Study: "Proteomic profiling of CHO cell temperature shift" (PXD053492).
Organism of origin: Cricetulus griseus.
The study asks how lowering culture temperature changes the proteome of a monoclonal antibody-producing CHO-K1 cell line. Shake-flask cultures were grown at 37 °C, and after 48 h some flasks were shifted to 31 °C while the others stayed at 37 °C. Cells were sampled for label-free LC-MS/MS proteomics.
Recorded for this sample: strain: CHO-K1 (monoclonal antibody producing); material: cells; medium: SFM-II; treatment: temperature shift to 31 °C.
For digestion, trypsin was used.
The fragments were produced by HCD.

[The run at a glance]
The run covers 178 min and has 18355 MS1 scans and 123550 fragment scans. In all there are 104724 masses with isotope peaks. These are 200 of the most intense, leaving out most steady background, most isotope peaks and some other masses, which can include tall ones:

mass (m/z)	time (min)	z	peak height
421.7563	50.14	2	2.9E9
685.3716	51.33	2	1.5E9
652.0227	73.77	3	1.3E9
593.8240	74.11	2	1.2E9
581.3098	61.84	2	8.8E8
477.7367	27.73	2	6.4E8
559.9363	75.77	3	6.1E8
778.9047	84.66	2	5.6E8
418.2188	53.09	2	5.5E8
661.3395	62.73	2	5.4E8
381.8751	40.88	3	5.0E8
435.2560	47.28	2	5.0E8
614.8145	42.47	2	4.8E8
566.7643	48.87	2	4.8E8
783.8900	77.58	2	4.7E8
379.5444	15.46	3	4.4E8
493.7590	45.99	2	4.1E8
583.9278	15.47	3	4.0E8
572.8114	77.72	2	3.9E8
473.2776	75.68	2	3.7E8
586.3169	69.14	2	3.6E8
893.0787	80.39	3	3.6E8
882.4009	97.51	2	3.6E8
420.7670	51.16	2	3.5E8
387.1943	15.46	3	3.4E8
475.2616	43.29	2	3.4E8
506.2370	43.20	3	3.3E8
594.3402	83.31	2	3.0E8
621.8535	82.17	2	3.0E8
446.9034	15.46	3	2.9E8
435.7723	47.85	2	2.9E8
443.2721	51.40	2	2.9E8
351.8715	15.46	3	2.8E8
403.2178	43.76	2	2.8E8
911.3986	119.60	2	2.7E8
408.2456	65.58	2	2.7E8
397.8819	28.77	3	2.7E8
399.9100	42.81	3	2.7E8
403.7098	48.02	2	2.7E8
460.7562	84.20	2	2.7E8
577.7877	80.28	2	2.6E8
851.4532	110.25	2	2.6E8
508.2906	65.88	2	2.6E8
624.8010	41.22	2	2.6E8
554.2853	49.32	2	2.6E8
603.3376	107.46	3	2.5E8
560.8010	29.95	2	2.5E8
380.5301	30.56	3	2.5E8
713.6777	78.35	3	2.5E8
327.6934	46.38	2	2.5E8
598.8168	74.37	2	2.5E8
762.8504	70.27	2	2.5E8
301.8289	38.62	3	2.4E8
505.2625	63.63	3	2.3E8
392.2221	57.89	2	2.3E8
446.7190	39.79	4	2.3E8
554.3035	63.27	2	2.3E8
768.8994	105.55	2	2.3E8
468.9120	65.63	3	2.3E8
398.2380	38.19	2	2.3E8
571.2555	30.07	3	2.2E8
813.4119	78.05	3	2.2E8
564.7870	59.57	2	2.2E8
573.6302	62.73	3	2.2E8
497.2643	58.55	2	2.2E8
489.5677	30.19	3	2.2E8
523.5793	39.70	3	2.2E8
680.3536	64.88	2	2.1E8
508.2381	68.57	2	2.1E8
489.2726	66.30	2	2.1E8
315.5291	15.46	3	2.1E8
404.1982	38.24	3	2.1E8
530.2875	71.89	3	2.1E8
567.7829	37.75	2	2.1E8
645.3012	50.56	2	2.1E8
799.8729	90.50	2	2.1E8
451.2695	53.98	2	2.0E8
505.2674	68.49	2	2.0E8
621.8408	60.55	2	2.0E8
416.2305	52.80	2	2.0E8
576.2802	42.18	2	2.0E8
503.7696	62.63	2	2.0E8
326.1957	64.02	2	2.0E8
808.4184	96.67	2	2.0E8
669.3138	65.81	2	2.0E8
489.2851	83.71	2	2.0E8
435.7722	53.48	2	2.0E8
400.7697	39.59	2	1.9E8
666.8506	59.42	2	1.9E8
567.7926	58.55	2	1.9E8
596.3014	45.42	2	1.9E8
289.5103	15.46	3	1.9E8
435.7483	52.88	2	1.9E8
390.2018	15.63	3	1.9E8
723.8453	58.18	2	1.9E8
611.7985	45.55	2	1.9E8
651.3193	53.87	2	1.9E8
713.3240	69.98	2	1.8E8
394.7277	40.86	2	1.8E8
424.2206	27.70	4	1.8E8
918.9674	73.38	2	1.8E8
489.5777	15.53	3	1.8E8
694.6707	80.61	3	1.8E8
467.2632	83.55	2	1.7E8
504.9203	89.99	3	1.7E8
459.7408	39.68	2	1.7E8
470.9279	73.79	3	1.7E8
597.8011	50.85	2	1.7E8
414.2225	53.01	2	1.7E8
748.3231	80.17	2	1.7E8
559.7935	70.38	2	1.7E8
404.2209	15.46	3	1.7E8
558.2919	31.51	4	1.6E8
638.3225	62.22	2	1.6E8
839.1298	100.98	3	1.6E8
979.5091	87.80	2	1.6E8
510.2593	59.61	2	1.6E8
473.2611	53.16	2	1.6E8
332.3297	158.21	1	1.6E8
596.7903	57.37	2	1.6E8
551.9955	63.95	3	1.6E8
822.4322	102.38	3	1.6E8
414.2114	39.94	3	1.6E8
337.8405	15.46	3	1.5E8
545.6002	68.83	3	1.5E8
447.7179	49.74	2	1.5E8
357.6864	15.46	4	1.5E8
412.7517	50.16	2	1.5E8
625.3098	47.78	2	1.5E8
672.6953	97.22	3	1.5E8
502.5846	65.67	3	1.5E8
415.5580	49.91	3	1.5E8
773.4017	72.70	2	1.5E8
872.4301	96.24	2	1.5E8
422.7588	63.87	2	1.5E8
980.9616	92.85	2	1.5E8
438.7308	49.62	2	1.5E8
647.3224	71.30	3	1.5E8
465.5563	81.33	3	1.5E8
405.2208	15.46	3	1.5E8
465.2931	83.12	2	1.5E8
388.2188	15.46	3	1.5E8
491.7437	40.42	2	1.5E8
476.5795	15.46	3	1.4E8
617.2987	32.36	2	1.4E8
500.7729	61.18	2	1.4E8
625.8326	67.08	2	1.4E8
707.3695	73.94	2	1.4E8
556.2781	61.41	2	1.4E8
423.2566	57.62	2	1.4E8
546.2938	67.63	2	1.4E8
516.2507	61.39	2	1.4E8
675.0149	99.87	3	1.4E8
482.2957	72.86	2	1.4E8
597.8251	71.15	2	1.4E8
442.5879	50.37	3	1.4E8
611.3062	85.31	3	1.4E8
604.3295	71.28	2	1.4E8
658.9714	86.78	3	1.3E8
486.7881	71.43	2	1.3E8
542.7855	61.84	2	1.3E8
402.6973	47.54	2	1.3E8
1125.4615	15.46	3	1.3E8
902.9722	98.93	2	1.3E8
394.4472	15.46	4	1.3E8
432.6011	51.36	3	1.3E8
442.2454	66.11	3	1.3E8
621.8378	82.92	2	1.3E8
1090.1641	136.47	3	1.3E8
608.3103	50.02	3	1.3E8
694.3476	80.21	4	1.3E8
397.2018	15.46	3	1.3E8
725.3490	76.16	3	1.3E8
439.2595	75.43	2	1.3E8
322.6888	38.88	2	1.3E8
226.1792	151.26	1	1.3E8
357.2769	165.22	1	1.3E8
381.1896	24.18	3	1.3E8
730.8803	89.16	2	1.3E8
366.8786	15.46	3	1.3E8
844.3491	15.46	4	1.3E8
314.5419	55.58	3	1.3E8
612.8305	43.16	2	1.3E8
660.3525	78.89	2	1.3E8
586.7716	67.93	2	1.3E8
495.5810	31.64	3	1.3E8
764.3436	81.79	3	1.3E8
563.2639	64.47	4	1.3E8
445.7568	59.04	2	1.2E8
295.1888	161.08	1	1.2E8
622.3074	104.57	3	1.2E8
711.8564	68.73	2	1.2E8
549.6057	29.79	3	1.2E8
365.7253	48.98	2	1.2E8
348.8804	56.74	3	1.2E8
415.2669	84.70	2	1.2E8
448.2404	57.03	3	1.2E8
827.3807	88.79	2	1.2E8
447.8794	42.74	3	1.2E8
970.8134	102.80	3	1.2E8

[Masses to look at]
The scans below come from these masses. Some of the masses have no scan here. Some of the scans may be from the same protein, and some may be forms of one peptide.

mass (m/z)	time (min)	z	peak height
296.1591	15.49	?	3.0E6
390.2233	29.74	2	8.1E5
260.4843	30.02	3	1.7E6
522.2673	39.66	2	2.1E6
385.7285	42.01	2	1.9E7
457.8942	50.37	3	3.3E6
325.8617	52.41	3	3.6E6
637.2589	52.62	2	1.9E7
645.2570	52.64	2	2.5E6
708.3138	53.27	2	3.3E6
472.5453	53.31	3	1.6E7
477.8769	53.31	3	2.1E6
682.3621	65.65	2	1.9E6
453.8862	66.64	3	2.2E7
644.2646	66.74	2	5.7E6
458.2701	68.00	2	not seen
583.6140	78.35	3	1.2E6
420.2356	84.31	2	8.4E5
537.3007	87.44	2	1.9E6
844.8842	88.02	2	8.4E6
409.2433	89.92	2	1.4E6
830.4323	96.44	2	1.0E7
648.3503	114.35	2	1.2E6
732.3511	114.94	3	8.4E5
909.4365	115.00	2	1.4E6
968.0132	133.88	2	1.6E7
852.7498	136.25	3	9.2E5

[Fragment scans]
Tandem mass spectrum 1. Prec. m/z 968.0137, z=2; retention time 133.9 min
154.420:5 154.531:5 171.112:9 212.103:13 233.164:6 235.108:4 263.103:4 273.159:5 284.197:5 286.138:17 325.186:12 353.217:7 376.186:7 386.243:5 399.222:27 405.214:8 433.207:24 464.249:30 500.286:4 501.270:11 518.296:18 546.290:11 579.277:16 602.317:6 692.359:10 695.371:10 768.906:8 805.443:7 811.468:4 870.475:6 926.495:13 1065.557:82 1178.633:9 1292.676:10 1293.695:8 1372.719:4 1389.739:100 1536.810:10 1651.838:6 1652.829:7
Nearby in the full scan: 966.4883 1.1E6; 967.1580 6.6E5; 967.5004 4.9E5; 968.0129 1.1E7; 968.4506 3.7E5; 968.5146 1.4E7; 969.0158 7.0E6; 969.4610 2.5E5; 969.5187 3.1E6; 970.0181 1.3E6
First choice: LGLDFPNLPYLIDGPYK [0.99]
Interpreted peaks: 464.249 -> y4, 579.277 -> y5, 692.359 -> y6, 805.443 -> y7, 1065.557 -> y9, 1178.633 -> y10, 1292.676 -> y11, 1389.739 -> y12, 695.371 -> y12++, 1536.810 -> y13, 768.906 -> y13++, 1651.838 -> y14, 171.112 -> b2, 284.197 -> b3, 399.222 -> b4, 546.290 -> b5, 870.475 -> b8, 1372.719 -> y12-NH3, 518.296 -> a5, 212.103 -> internal PN, 235.108 -> internal DF-CO, 263.103 -> internal DF, 286.138 -> internal GLD, 325.186 -> internal PNL, 376.186 -> internal LDF, 433.207 -> internal GLDF, 602.317 -> internal PYLID, 1652.829 -> y14 M+1

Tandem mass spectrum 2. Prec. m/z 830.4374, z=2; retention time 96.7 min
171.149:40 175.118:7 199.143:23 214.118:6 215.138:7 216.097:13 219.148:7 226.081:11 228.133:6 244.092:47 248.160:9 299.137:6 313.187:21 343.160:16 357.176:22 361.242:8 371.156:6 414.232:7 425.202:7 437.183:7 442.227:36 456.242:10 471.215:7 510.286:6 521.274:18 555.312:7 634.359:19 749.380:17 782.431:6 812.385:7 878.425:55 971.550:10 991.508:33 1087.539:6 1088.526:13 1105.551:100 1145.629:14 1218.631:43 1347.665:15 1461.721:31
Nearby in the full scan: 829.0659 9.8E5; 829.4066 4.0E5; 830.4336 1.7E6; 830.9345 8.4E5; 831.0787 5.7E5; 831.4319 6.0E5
First choice: VVNEINIEDLC(cam)LTK [0.90]
Interpreted peaks: 248.160 -> y2, 361.242 -> y3, 521.274 -> y4, 634.359 -> y5, 749.380 -> y6, 878.425 -> y7, 991.508 -> y8, 1105.551 -> y9, 1218.631 -> y10, 1347.665 -> y11, 1461.721 -> y12, 199.143 -> b2, 313.187 -> b3, 442.227 -> b4, 555.312 -> b5, 782.431 -> b7, 1087.539 -> y9-H2O, 1088.526 -> y9-NH3, 425.202 -> b4-NH3, 171.149 -> a2, 414.232 -> a4, 214.118 -> internal VN, 215.138 -> internal LT, 216.097 -> internal NE-CO, 226.081 -> internal NE-H2O, 228.133 -> internal IN, 244.092 -> internal NE, 343.160 -> internal VNE, 357.176 -> internal NEI, 456.242 -> internal VNEI, 471.215 -> internal NEIN

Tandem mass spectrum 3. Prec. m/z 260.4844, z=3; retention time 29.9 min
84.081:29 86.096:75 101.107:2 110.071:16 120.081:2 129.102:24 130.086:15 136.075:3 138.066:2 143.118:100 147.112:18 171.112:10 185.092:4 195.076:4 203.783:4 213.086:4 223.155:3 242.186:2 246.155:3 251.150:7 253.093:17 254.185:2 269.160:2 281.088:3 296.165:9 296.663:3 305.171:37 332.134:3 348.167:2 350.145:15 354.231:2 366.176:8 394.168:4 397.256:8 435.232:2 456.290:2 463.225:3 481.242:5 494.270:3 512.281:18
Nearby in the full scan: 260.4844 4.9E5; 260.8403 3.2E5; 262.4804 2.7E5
First choice: GLPDHLK [0.98]
Interpreted peaks: 147.112 -> y1, 397.256 -> y3, 512.281 -> y4, 305.171 -> y5++, 203.783 -> y5+++, 171.112 -> b2, 129.102 -> y1-H2O, 130.086 -> y1-NH3, 242.186 -> y2-H2O, 494.270 -> y4-H2O, 296.165 -> y5-H2O++, 143.118 -> a2, 185.092 -> internal PD-CO, 213.086 -> internal PD, 223.155 -> internal HL-CO, 251.150 -> internal HL, 253.093 -> internal DH, 350.145 -> internal PDH, 366.176 -> internal DHL, 84.081 -> imm K-NH3, 86.096 -> imm L/I, 101.107 -> imm K, 110.071 -> imm H

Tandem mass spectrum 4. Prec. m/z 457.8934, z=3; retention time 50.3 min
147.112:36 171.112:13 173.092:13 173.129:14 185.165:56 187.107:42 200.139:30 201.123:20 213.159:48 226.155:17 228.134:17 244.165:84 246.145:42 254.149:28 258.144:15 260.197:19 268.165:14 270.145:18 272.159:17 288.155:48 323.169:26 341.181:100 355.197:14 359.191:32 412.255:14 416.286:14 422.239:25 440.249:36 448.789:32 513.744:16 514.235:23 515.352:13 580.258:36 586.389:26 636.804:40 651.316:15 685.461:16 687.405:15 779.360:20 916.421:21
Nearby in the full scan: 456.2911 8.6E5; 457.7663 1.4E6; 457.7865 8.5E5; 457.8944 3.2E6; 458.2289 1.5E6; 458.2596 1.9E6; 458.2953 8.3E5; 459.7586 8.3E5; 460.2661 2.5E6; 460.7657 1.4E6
First choice: VLDQHQMFEPK [0.99]
Interpreted peaks: 147.112 -> y1, 244.165 -> y2, 187.107 -> y3++, 651.316 -> y5, 580.258 -> y9++, 636.804 -> y10++, 213.159 -> b2, 226.155 -> y2-H2O, 355.197 -> y3-H2O, 513.744 -> y8-H2O++, 514.235 -> y8-NH3++, 185.165 -> a2

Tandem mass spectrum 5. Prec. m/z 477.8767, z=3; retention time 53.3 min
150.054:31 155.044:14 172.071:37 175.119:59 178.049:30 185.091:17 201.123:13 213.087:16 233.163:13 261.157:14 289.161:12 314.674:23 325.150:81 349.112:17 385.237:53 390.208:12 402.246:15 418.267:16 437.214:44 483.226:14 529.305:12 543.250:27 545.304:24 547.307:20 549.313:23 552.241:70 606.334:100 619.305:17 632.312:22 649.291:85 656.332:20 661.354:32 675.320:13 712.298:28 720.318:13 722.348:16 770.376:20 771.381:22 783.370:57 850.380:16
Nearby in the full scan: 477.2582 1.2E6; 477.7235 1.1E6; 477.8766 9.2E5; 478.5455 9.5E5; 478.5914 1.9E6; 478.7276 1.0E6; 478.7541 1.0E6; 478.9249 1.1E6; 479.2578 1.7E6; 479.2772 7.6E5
First choice: KYTM(ox)GDAPDFDR [0.90]
Interpreted peaks: 175.119 -> y1, 437.214 -> y3, 552.241 -> y4, 649.291 -> y5, 325.150 -> y5++, 712.298 -> b6

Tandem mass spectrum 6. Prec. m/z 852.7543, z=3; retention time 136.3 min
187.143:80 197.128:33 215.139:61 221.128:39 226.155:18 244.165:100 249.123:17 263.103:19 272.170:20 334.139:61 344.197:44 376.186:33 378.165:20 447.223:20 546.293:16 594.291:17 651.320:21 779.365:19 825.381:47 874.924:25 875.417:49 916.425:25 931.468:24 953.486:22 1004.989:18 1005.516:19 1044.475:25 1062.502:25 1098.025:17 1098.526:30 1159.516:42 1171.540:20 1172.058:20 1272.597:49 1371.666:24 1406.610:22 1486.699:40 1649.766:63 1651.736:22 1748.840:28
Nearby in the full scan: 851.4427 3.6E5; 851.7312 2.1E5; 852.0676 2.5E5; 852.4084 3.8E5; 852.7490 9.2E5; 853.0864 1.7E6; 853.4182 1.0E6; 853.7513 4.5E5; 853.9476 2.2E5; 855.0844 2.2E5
First choice: ITFADFLVYDVLDQHQMFEPK [0.99]
Interpreted peaks: 244.165 -> y2, 651.320 -> y5, 779.365 -> y6, 916.425 -> y7, 1044.475 -> y8, 1159.516 -> y9, 1272.597 -> y10, 1371.666 -> y11, 1486.699 -> y12, 1649.766 -> y13, 825.381 -> y13++, 1748.840 -> y14, 874.924 -> y14++, 931.468 -> y15++, 1004.989 -> y16++, 1062.502 -> y17++, 1098.025 -> y18++, 1171.540 -> y19++, 215.139 -> b2, 953.486 -> b16++, 226.155 -> y2-H2O, 197.128 -> b2-H2O, 344.197 -> b3-H2O, 187.143 -> a2, 221.128 -> internal TF-CO, 249.123 -> internal TF, 263.103 -> internal DF, 334.139 -> internal FAD, 376.186 -> internal DFL, 378.165 -> internal VYD, 447.223 -> internal ADFL, 1098.526 -> y18++ M+1

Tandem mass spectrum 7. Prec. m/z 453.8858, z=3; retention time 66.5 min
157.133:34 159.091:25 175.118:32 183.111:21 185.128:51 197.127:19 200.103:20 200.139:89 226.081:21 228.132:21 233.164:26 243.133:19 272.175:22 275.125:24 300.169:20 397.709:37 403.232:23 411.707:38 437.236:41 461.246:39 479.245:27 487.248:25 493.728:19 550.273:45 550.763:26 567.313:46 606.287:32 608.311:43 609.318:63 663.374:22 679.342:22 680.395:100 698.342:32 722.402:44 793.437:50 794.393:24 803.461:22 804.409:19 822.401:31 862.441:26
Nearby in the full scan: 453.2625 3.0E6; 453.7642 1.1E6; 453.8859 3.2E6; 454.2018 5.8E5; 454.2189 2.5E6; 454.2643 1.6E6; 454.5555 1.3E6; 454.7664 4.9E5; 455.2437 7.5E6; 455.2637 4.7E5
First choice: not identified

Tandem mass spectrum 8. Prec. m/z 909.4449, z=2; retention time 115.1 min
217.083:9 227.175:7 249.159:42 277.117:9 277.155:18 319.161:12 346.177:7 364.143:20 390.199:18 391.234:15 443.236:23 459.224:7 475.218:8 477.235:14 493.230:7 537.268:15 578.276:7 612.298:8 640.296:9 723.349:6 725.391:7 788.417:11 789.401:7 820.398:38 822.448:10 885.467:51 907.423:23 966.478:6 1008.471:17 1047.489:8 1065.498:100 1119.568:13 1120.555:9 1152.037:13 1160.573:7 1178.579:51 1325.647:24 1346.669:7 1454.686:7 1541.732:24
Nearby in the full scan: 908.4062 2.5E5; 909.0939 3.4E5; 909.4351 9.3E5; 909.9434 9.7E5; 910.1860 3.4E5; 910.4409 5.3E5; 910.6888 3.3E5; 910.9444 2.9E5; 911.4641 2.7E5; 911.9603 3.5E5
First choice: LYSEFLGTSPWFAGDK [0.90]
Interpreted peaks: 319.161 -> y3, 390.199 -> y4, 537.268 -> y5, 723.349 -> y6, 820.398 -> y7, 907.423 -> y8, 1008.471 -> y9, 1065.498 -> y10, 1178.579 -> y11, 1325.647 -> y12, 1454.686 -> y13, 1541.732 -> y14, 277.155 -> b2, 493.230 -> b4, 640.296 -> b5, 1047.489 -> y10-H2O, 1160.573 -> y11-H2O, 346.177 -> b3-H2O, 475.218 -> b4-H2O, 249.159 -> a2, 612.298 -> a5, 217.083 -> internal SE, 277.117 -> internal EF, 477.235 -> internal SEFL
Probably mixed in: YLHLLDGKENYPC(cam)LVDAEGDVISFPPITNSEK/4 at m/z 909.20, with 578.276 -> y5, 788.417 -> y7, 885.467 -> y8, 1119.568 -> y10, 1346.669 -> b11

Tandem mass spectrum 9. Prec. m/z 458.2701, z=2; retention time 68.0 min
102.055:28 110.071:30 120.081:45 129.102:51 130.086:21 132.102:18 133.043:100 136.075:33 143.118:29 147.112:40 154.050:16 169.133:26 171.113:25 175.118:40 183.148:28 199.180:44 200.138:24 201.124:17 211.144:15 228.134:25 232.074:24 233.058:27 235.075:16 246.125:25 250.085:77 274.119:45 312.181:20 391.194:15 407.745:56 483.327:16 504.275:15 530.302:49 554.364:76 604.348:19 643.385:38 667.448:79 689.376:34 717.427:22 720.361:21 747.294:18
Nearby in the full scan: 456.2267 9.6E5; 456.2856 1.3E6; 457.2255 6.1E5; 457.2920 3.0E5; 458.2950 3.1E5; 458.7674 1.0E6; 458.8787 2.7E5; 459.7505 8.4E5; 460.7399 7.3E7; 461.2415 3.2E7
First choice: TPLC(cam)AILK [0.90]
Interpreted peaks: 147.112 -> y1, 604.348 -> y5, 717.427 -> y6, 407.745 -> y7++, 129.102 -> y1-H2O, 130.086 -> y1-NH3, 171.113 -> a2, 133.043 -> imm C(cam)

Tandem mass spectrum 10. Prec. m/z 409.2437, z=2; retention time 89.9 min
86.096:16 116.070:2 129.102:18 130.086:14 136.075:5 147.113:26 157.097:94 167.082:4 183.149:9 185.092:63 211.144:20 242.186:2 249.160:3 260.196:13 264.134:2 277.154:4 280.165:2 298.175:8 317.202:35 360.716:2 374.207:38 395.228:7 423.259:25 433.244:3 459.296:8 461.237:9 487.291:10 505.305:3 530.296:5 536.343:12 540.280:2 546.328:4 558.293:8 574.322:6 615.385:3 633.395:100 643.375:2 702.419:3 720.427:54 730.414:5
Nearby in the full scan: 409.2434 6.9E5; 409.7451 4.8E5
First choice: PSPLYLK [0.99]
Interpreted peaks: 147.113 -> y1, 260.196 -> y2, 423.259 -> y3, 536.343 -> y4, 633.395 -> y5, 317.202 -> y5++, 720.427 -> y6, 360.716 -> y6++, 185.092 -> b2, 395.228 -> b4, 558.293 -> b5, 129.102 -> y1-H2O, 130.086 -> y1-NH3, 242.186 -> y2-H2O, 702.419 -> y6-H2O, 167.082 -> b2-H2O, 264.134 -> b3-H2O, 540.280 -> b5-H2O, 157.097 -> a2, 530.296 -> a5, 183.149 -> internal PL-CO, 211.144 -> internal PL, 249.160 -> internal LY-CO, 277.154 -> internal LY, 280.165 -> internal SPL-H2O, 298.175 -> internal SPL, 374.207 -> internal PLY, 461.237 -> internal SPLY, 487.291 -> internal PLYL, 86.096 -> imm L/I, 136.075 -> imm Y

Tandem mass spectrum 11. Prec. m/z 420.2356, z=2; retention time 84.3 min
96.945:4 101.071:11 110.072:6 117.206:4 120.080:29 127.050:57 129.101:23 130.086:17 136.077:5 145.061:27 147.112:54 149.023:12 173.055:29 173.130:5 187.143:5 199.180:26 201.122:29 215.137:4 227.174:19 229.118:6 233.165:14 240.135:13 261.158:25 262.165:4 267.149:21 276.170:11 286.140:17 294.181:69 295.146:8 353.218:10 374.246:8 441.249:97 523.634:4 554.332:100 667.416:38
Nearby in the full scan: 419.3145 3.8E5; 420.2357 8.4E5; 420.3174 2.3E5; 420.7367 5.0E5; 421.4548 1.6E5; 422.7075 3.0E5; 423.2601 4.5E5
First choice: GDIIFFK [0.99]
Interpreted peaks: 147.112 -> y1, 294.181 -> y2, 441.249 -> y3, 554.332 -> y4, 667.416 -> y5, 173.055 -> b2, 286.140 -> b3, 129.101 -> y1-H2O, 130.086 -> y1-NH3, 276.170 -> y2-H2O, 145.061 -> a2, 199.180 -> internal II-CO, 201.122 -> internal DI-CO, 227.174 -> internal II, 229.118 -> internal DI, 233.165 -> internal IF-CO, 261.158 -> internal IF, 374.246 -> internal IIF, 120.080 -> imm F

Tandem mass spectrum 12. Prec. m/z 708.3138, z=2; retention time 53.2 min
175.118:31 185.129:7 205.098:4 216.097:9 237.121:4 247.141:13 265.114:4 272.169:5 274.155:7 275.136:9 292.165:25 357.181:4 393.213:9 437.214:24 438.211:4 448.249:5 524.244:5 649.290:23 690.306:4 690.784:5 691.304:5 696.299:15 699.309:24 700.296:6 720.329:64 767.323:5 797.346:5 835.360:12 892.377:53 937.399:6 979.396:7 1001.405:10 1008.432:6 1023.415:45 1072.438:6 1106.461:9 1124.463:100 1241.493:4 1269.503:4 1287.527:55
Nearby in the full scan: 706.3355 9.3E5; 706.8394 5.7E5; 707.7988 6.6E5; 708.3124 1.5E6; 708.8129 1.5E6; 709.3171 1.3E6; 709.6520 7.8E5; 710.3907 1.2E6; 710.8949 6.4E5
Relative to scan 5, this peptide measures about 16.00 Da lighter. Shared peaks include scan 5's y1, y3 and y5. Moved by the same mass: scan 5's b6 to 696.299.
First choice: KYTMGDAPDFDR [0.99]
Interpreted peaks: 175.118 -> y1, 437.214 -> y3, 649.290 -> y5, 720.329 -> y6, 835.360 -> y7, 892.377 -> y8, 1023.415 -> y9, 1124.463 -> y10, 1287.527 -> y11, 292.165 -> b2, 393.213 -> b3, 696.299 -> b6, 1106.461 -> y10-H2O, 1269.503 -> y11-H2O, 274.155 -> b2-H2O, 275.136 -> b2-NH3, 699.309 -> precursor-H2O++

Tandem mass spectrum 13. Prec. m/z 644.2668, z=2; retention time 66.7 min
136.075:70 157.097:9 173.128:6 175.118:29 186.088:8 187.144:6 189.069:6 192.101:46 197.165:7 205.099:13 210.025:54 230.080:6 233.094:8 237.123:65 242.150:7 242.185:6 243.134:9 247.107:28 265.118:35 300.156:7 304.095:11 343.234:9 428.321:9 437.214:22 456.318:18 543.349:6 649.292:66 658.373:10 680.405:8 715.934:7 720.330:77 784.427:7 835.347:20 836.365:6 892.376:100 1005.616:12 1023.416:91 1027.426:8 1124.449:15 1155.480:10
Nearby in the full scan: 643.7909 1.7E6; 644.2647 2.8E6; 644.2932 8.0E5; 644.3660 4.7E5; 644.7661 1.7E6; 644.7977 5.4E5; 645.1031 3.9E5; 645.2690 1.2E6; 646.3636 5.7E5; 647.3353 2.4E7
Compared with scan 12, this peptide measures about 128.09 Da lighter. Shared peaks include that scan's y1, y3, y5, y6, y7, y8 and y9. Moved by the same mass: that scan's b3 to 265.118 (b2 here).
First choice: YTMGDAPDFDR [0.99]
Interpreted peaks: 175.118 -> y1, 437.214 -> y3, 649.292 -> y5, 720.330 -> y6, 835.347 -> y7, 892.376 -> y8, 1023.416 -> y9, 265.118 -> b2, 247.107 -> b2-H2O, 237.123 -> a2, 189.069 -> internal MG, 205.099 -> internal TM-CO, 233.094 -> internal TM, 304.095 -> internal MGD, 136.075 -> imm Y

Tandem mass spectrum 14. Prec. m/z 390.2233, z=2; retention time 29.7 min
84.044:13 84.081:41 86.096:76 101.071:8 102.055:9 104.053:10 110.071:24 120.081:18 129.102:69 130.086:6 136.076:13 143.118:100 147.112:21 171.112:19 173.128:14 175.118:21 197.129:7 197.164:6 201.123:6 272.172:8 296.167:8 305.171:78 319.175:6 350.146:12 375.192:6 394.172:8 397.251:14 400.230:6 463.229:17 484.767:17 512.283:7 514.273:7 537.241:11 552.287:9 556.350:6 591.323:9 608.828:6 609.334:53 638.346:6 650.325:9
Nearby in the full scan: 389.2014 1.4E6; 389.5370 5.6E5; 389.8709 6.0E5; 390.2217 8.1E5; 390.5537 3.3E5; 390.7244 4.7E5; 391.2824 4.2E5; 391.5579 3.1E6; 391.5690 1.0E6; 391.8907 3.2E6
Same neutral mass as scan 3, at another charge and at about the same time. Recurring here: scan 3's b2, y1, y3, y4 and y5++.
First choice: GLPDHLK [0.95]
Interpreted peaks: 147.112 -> y1, 397.251 -> y3, 512.283 -> y4, 609.334 -> y5, 305.171 -> y5++, 171.112 -> b2, 129.102 -> y1-H2O, 130.086 -> y1-NH3, 591.323 -> y5-H2O, 296.167 -> y5-H2O++, 143.118 -> a2, 350.146 -> internal PDH, 463.229 -> internal LPDH, 84.081 -> imm K-NH3, 86.096 -> imm L/I, 110.071 -> imm H

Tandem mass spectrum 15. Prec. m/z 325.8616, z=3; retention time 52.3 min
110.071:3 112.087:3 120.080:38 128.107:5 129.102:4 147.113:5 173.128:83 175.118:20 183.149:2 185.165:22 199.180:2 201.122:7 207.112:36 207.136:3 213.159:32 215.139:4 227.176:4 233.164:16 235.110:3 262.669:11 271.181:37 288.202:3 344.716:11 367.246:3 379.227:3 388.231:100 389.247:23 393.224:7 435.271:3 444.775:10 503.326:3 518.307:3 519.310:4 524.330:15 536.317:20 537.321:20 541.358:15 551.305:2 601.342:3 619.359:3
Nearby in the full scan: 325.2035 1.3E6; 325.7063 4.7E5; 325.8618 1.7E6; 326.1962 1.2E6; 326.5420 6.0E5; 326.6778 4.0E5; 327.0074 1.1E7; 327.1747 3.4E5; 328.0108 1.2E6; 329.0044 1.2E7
First choice: SLSLGPVFR [0.65]
Interpreted peaks: 175.118 -> y1, 518.307 -> y4, 344.716 -> y6++, 388.231 -> y7++, 444.775 -> y8++, 201.122 -> b2, 379.227 -> y7-H2O++, 173.128 -> a2, 112.087 -> imm R-NH3, 120.080 -> imm F

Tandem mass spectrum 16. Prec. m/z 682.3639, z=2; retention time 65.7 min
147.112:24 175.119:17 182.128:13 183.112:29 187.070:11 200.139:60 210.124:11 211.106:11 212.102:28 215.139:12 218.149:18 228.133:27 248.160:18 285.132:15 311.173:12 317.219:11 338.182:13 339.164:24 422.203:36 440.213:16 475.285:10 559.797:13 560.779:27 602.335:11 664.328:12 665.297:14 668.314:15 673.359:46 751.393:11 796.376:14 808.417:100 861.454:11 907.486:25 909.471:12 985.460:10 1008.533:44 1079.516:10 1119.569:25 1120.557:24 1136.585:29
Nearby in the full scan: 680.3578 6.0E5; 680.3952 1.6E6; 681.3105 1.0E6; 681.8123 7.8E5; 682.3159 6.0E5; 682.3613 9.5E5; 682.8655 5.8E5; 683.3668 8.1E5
First choice: QVQTVGFENITK [0.99]
Interpreted peaks: 147.112 -> y1, 248.160 -> y2, 475.285 -> y4, 751.393 -> y6, 808.417 -> y7, 907.486 -> y8, 1008.533 -> y9, 1136.585 -> y10, 228.133 -> b2, 1119.569 -> y10-NH3, 559.797 -> y10-H2O++, 210.124 -> b2-H2O, 211.106 -> b2-NH3, 338.182 -> b3-H2O, 339.164 -> b3-NH3, 440.213 -> b4-NH3, 200.139 -> a2, 673.359 -> precursor-H2O++, 215.139 -> internal IT

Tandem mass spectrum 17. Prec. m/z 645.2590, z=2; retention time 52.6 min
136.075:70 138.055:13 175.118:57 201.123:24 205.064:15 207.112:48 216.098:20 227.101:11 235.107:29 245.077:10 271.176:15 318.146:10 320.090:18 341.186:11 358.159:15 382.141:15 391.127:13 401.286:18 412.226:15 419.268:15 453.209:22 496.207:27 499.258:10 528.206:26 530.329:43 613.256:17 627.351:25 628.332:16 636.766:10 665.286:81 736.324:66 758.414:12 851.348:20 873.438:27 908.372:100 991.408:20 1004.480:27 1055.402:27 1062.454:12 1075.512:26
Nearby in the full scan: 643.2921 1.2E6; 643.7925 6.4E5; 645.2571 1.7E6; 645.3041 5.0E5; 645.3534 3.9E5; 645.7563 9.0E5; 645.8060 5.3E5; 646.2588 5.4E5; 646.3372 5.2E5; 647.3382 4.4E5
First choice: YAM(ox)GDAPDYDR [0.99]
Interpreted peaks: 175.118 -> y1, 453.209 -> y3, 665.286 -> y5, 736.324 -> y6, 851.348 -> y7, 908.372 -> y8, 1055.402 -> y9, 528.206 -> y9++, 235.107 -> b2, 382.141 -> b3, 991.408 -> y9-CH4SO, 496.207 -> y9-CH4SO++, 318.146 -> b3-CH4SO, 207.112 -> a2, 613.256 -> precursor-CH4SO++, 205.064 -> internal M(ox)G, 320.090 -> internal M(ox)GD, 391.127 -> internal AM(ox)GD, 136.075 -> imm Y
Probably mixed in: NTAMDAQEALAR/2 at m/z 645.81, with 216.098 -> b2, 758.414 -> y7, 873.438 -> y8, 1004.480 -> y9, 1075.512 -> y10

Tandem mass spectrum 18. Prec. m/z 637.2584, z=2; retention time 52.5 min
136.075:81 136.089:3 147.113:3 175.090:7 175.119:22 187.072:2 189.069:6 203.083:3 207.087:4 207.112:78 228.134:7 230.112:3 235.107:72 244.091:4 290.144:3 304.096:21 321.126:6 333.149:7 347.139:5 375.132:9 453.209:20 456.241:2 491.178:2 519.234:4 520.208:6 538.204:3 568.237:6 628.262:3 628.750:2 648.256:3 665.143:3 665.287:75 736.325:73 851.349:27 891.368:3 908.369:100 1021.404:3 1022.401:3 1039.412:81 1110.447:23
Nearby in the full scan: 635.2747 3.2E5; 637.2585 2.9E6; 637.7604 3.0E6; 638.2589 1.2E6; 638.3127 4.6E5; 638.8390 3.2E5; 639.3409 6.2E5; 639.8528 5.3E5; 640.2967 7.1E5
Compared with scan 17, this peptide measures about 16.00 Da lighter. Shared peaks include that scan's b2, y1, y3, y5, y6, y7 and y8. Shifted by that mass, divided by the ion's charge: that scan's y9 to 1039.412, y9++ to 520.208.
First choice: YAMGDAPDYDR [0.99]
Interpreted peaks: 175.119 -> y1, 290.144 -> y2, 453.209 -> y3, 568.237 -> y4, 665.287 -> y5, 333.149 -> y5++, 736.325 -> y6, 851.349 -> y7, 908.369 -> y8, 1039.412 -> y9, 520.208 -> y9++, 1110.447 -> y10, 235.107 -> b2, 648.256 -> y5-NH3, 1021.404 -> y9-H2O, 207.112 -> a2, 628.262 -> precursor-H2O++, 628.750 -> precursor-NH3++, 175.090 -> internal AM-CO, 187.072 -> internal DA, 189.069 -> internal MG, 203.083 -> internal AM, 244.091 -> internal GDA, 304.096 -> internal MGD, 375.132 -> internal AMGD, 491.178 -> internal PDYD, 136.075 -> imm Y, 1022.401 -> y9-H2O M+1

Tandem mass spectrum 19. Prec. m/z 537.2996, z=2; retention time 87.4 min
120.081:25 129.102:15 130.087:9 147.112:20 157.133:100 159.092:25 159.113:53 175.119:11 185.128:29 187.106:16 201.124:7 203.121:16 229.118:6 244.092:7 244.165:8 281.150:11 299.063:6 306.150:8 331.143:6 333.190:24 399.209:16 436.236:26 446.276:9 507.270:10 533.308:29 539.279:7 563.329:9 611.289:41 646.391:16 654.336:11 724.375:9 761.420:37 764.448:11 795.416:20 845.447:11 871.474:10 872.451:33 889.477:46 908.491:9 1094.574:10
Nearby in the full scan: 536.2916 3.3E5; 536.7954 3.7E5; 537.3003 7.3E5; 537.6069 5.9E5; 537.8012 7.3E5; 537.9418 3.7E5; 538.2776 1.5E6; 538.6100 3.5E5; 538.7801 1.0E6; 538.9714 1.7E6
First choice: ALQDISLWK [0.99]
Interpreted peaks: 147.112 -> y1, 333.190 -> y2, 446.276 -> y3, 533.308 -> y4, 646.391 -> y5, 761.420 -> y6, 889.477 -> y7, 185.128 -> b2, 129.102 -> y1-H2O, 130.087 -> y1-NH3, 871.474 -> y7-H2O, 872.451 -> y7-NH3, 436.236 -> y7-H2O++, 157.133 -> a2, 201.124 -> internal IS, 229.118 -> internal DI, 244.092 -> internal QD, 159.092 -> imm W
Probably mixed in: SVMAQWLAIPDHSR/3 at m/z 537.61, with 175.119 -> y1, 187.106 -> b2, 399.209 -> y3, 611.289 -> y5, 724.375 -> y6, 908.491 -> y8, 1094.574 -> y9

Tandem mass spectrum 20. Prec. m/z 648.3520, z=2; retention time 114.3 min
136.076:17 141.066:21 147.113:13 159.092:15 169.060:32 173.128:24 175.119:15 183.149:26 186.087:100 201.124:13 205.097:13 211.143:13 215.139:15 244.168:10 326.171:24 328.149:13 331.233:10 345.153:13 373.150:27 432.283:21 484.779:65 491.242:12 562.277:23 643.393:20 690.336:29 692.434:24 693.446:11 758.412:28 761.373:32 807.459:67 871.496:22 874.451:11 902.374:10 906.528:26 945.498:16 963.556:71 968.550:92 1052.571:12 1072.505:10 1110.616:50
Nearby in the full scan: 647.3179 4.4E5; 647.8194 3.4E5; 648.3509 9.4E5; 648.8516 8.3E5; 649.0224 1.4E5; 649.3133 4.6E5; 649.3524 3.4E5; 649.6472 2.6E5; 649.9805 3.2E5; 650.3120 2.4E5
First choice: ANFGVDFLTALK [0.99]
Interpreted peaks: 147.113 -> y1, 331.233 -> y3, 432.283 -> y4, 692.434 -> y6, 807.459 -> y7, 906.528 -> y8, 963.556 -> y9, 1110.616 -> y10, 186.087 -> b2, 169.060 -> b2-NH3, 373.150 -> b4-NH3, 205.097 -> internal FG, 215.139 -> internal LT
Probably mixed in: NEEDATELVALAQAMNAR/3 at m/z 649.31, with 175.119 -> y1, 491.242 -> y4, 562.277 -> y5, 690.336 -> y6, 761.373 -> y7, 874.451 -> y8, 902.374 -> b8, 945.498 -> y9

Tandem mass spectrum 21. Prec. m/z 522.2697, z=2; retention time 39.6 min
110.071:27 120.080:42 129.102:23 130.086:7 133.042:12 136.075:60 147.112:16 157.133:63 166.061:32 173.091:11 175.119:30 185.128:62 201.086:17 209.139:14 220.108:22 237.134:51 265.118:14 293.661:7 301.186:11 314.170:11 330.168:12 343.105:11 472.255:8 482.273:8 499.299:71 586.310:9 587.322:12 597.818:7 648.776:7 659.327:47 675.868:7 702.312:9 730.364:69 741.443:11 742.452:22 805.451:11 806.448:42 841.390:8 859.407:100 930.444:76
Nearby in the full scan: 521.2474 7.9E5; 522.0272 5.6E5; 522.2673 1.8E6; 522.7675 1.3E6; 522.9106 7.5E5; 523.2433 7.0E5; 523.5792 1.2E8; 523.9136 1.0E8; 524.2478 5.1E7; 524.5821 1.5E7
First choice: IAEAC(cam)PNIR [0.99]
Interpreted peaks: 175.119 -> y1, 499.299 -> y4, 659.327 -> y5, 330.168 -> y5++, 730.364 -> y6, 859.407 -> y7, 930.444 -> y8, 185.128 -> b2, 314.170 -> b3, 482.273 -> y4-NH3, 841.390 -> y7-H2O, 157.133 -> a2, 173.091 -> internal AE-CO, 201.086 -> internal AE, 133.042 -> imm C(cam)

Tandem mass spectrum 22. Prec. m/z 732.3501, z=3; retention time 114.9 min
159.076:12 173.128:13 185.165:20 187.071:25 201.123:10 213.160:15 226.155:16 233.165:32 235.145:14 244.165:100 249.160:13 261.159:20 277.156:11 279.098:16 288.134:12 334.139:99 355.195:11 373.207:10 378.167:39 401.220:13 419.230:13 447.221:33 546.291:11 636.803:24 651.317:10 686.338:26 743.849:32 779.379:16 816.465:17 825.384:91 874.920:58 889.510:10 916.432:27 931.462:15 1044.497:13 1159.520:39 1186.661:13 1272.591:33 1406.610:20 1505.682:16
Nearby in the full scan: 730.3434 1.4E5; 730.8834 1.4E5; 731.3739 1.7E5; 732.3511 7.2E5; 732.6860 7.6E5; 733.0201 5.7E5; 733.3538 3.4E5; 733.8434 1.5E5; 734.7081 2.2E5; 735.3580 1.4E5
Against scan 6, this peptide measures about 361.21 Da lighter. The peaks in common include scan 6's y6, y7, y8, y9, y10, y13++, y14++ and y15++.
First choice: ADFLVYDVLDQHQMFEPK [0.99]
Interpreted peaks: 244.165 -> y2, 373.207 -> y3, 651.317 -> y5, 779.379 -> y6, 916.432 -> y7, 1044.497 -> y8, 1159.520 -> y9, 1272.591 -> y10, 636.803 -> y10++, 686.338 -> y11++, 743.849 -> y12++, 825.384 -> y13++, 874.920 -> y14++, 931.462 -> y15++, 187.071 -> b2, 334.139 -> b3, 447.221 -> b4, 546.291 -> b5, 226.155 -> y2-H2O, 355.195 -> y3-H2O, 159.076 -> a2, 419.230 -> a4, 185.165 -> internal LV-CO, 213.160 -> internal LV, 233.165 -> internal FL-CO, 261.159 -> internal FL, 279.098 -> internal YD, 378.167 -> internal VYD

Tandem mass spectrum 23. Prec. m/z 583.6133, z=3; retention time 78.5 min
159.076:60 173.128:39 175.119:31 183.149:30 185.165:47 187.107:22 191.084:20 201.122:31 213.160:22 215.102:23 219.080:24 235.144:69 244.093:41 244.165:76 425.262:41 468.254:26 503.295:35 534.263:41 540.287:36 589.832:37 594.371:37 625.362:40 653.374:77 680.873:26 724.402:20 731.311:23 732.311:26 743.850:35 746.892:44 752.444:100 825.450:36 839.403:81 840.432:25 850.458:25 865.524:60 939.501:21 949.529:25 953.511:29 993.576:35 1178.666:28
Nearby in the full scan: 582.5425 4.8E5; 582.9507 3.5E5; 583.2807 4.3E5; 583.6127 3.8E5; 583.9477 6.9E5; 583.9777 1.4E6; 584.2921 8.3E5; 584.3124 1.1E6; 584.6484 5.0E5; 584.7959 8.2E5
First choice: VYDVLDQHQMFEPK [0.45]
Interpreted peaks: 244.165 -> y2, 187.107 -> y3++, 743.850 -> y12++, 235.144 -> a2

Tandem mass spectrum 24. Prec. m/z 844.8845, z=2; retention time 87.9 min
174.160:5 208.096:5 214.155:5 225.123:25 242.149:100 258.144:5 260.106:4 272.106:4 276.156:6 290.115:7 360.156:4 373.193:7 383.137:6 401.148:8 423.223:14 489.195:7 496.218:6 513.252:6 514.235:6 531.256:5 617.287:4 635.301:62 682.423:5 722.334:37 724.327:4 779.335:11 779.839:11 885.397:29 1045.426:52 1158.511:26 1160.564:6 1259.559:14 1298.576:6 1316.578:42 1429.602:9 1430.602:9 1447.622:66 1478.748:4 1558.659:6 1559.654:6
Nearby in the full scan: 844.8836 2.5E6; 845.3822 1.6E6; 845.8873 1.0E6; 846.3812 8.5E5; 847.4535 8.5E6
First choice: IQMGTLC(cam)YSPDFEK [0.99]
Interpreted peaks: 276.156 -> y2, 423.223 -> y3, 635.301 -> y5, 722.334 -> y6, 885.397 -> y7, 1045.426 -> y8, 1158.511 -> y9, 1259.559 -> y10, 1316.578 -> y11, 1447.622 -> y12, 242.149 -> b2, 373.193 -> b3, 531.256 -> b5, 258.144 -> y2-H2O, 617.287 -> y5-H2O, 1298.576 -> y11-H2O, 1429.602 -> y12-H2O, 1430.602 -> y12-NH3, 1558.659 -> y13-NH3, 779.335 -> y13-H2O++, 225.123 -> b2-NH3, 513.252 -> b5-H2O, 514.235 -> b5-NH3, 214.155 -> a2, 260.106 -> internal QM, 272.106 -> internal MGT-H2O, 290.115 -> internal MGT, 360.156 -> internal PDF, 489.195 -> internal PDFE, 779.839 -> y13-H2O++ M+1, 1559.654 -> y13-NH3 M+1

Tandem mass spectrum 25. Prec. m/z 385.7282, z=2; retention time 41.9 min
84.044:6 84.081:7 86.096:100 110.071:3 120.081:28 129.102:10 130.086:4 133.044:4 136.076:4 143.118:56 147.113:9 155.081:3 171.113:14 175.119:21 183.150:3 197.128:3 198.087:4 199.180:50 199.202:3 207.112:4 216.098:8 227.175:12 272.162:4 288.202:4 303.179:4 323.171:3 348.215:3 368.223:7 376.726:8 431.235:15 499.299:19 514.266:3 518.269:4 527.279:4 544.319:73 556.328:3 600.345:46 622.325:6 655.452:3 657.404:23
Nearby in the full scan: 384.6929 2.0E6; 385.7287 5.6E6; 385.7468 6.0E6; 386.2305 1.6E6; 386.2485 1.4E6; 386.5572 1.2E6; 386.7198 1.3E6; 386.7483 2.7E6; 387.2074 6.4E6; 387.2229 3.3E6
First choice: GLTNPIR [0.75]
Interpreted peaks: 175.119 -> y1, 288.202 -> y2, 499.299 -> y4, 600.345 -> y5, 171.113 -> b2, 272.162 -> b3, 348.215 -> y6-H2O++, 143.118 -> a2, 376.726 -> precursor-H2O++, 198.087 -> internal TN-H2O, 216.098 -> internal TN, 86.096 -> imm L/I

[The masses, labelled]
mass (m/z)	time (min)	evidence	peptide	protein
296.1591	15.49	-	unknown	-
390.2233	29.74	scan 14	GLPDHLK	Glutathione S-transferase Mu 4 (G3IKC3)
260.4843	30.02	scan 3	GLPDHLK	Glutathione S-transferase Mu 4 (G3IKC3)
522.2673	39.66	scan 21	IAEAC(cam)PNIR	Tbce
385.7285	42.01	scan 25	GLTNPIR (uncertain)	a variant or close relative of Glutathione S-transferase Mu 4 (G3IKC3), if the peptide is right
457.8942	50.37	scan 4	VLDQHQMFEPK	Glutathione S-transferase Mu 4 (G3IKC3)
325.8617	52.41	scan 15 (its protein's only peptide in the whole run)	SLSLGPVFR (uncertain)	Rho family-interacting cell polarization regulator 1 (A0A061IAD0), if the peptide is right (rests on one peptide)
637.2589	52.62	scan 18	YAMGDAPDYDR	Glutathione S-transferase Mu 4 (G3IKC3)
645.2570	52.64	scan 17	YAM(ox)GDAPDYDR	Glutathione S-transferase Mu 4 (G3IKC3)
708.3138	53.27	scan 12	KYTMGDAPDFDR	Glutathione S-transferase Mu 4 (G3IKC3)
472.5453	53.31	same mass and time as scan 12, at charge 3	KYTMGDAPDFDR	Glutathione S-transferase Mu 4 (G3IKC3)
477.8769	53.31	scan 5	KYTM(ox)GDAPDFDR	Glutathione S-transferase Mu 4 (G3IKC3)
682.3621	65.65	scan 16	QVQTVGFENITK	Tbce
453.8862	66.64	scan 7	unknown	-
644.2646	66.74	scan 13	YTMGDAPDFDR	Glutathione S-transferase Mu 4 (G3IKC3)
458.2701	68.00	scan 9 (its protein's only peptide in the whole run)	TPLC(cam)AILK	Protection of telomeres protein 1 (A0A061IJS4) (rests on one peptide)
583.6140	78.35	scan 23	VYDVLDQHQMFEPK (only a guess)	Glutathione S-transferase Mu 4 (G3IKC3), if the peptide is right
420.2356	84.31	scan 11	GDIIFFK	Ola1
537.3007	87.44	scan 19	ALQDISLWK	Tbce
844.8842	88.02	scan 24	IQMGTLC(cam)YSPDFEK	Glutathione S-transferase Mu 4 (G3IKC3)
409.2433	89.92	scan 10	PSPLYLK	Glutathione S-transferase Mu 4 (G3IKC3)
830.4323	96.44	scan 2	VVNEINIEDLC(cam)LTK	Cisd2
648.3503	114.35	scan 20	ANFGVDFLTALK	Tbce
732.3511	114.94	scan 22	ADFLVYDVLDQHQMFEPK	Glutathione S-transferase Mu 4 (G3IKC3)
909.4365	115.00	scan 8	LYSEFLGTSPWFAGDK	Glutathione S-transferase Mu 4 (G3IKC3)
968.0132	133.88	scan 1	LGLDFPNLPYLIDGPYK	Glutathione S-transferase Mu 4 (G3IKC3)
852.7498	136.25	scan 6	ITFADFLVYDVLDQHQMFEPK	Glutathione S-transferase Mu 4 (G3IKC3)

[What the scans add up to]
- Scans 1, 3, 4, 5, 6, 8, 10, 12, 13, 14, 17, 18, 22 and 24: 11 peptides of Glutathione S-transferase Mu 4 (I79_024324, G3IKC3). These scans cover residues 48-59, 555-565, 575-591, 631-644, 652-695 and 727-733 of its 740 residues. Scans 23 and 25 may belong here too.
- Scans 16, 19, 20 and 21: 4 peptides of Tubulin-specific chaperone E (Tbce, A0A8C2MZP0). These scans cover residues 75-86, 110-121, 128-136 and 148-156 of its 524 residues.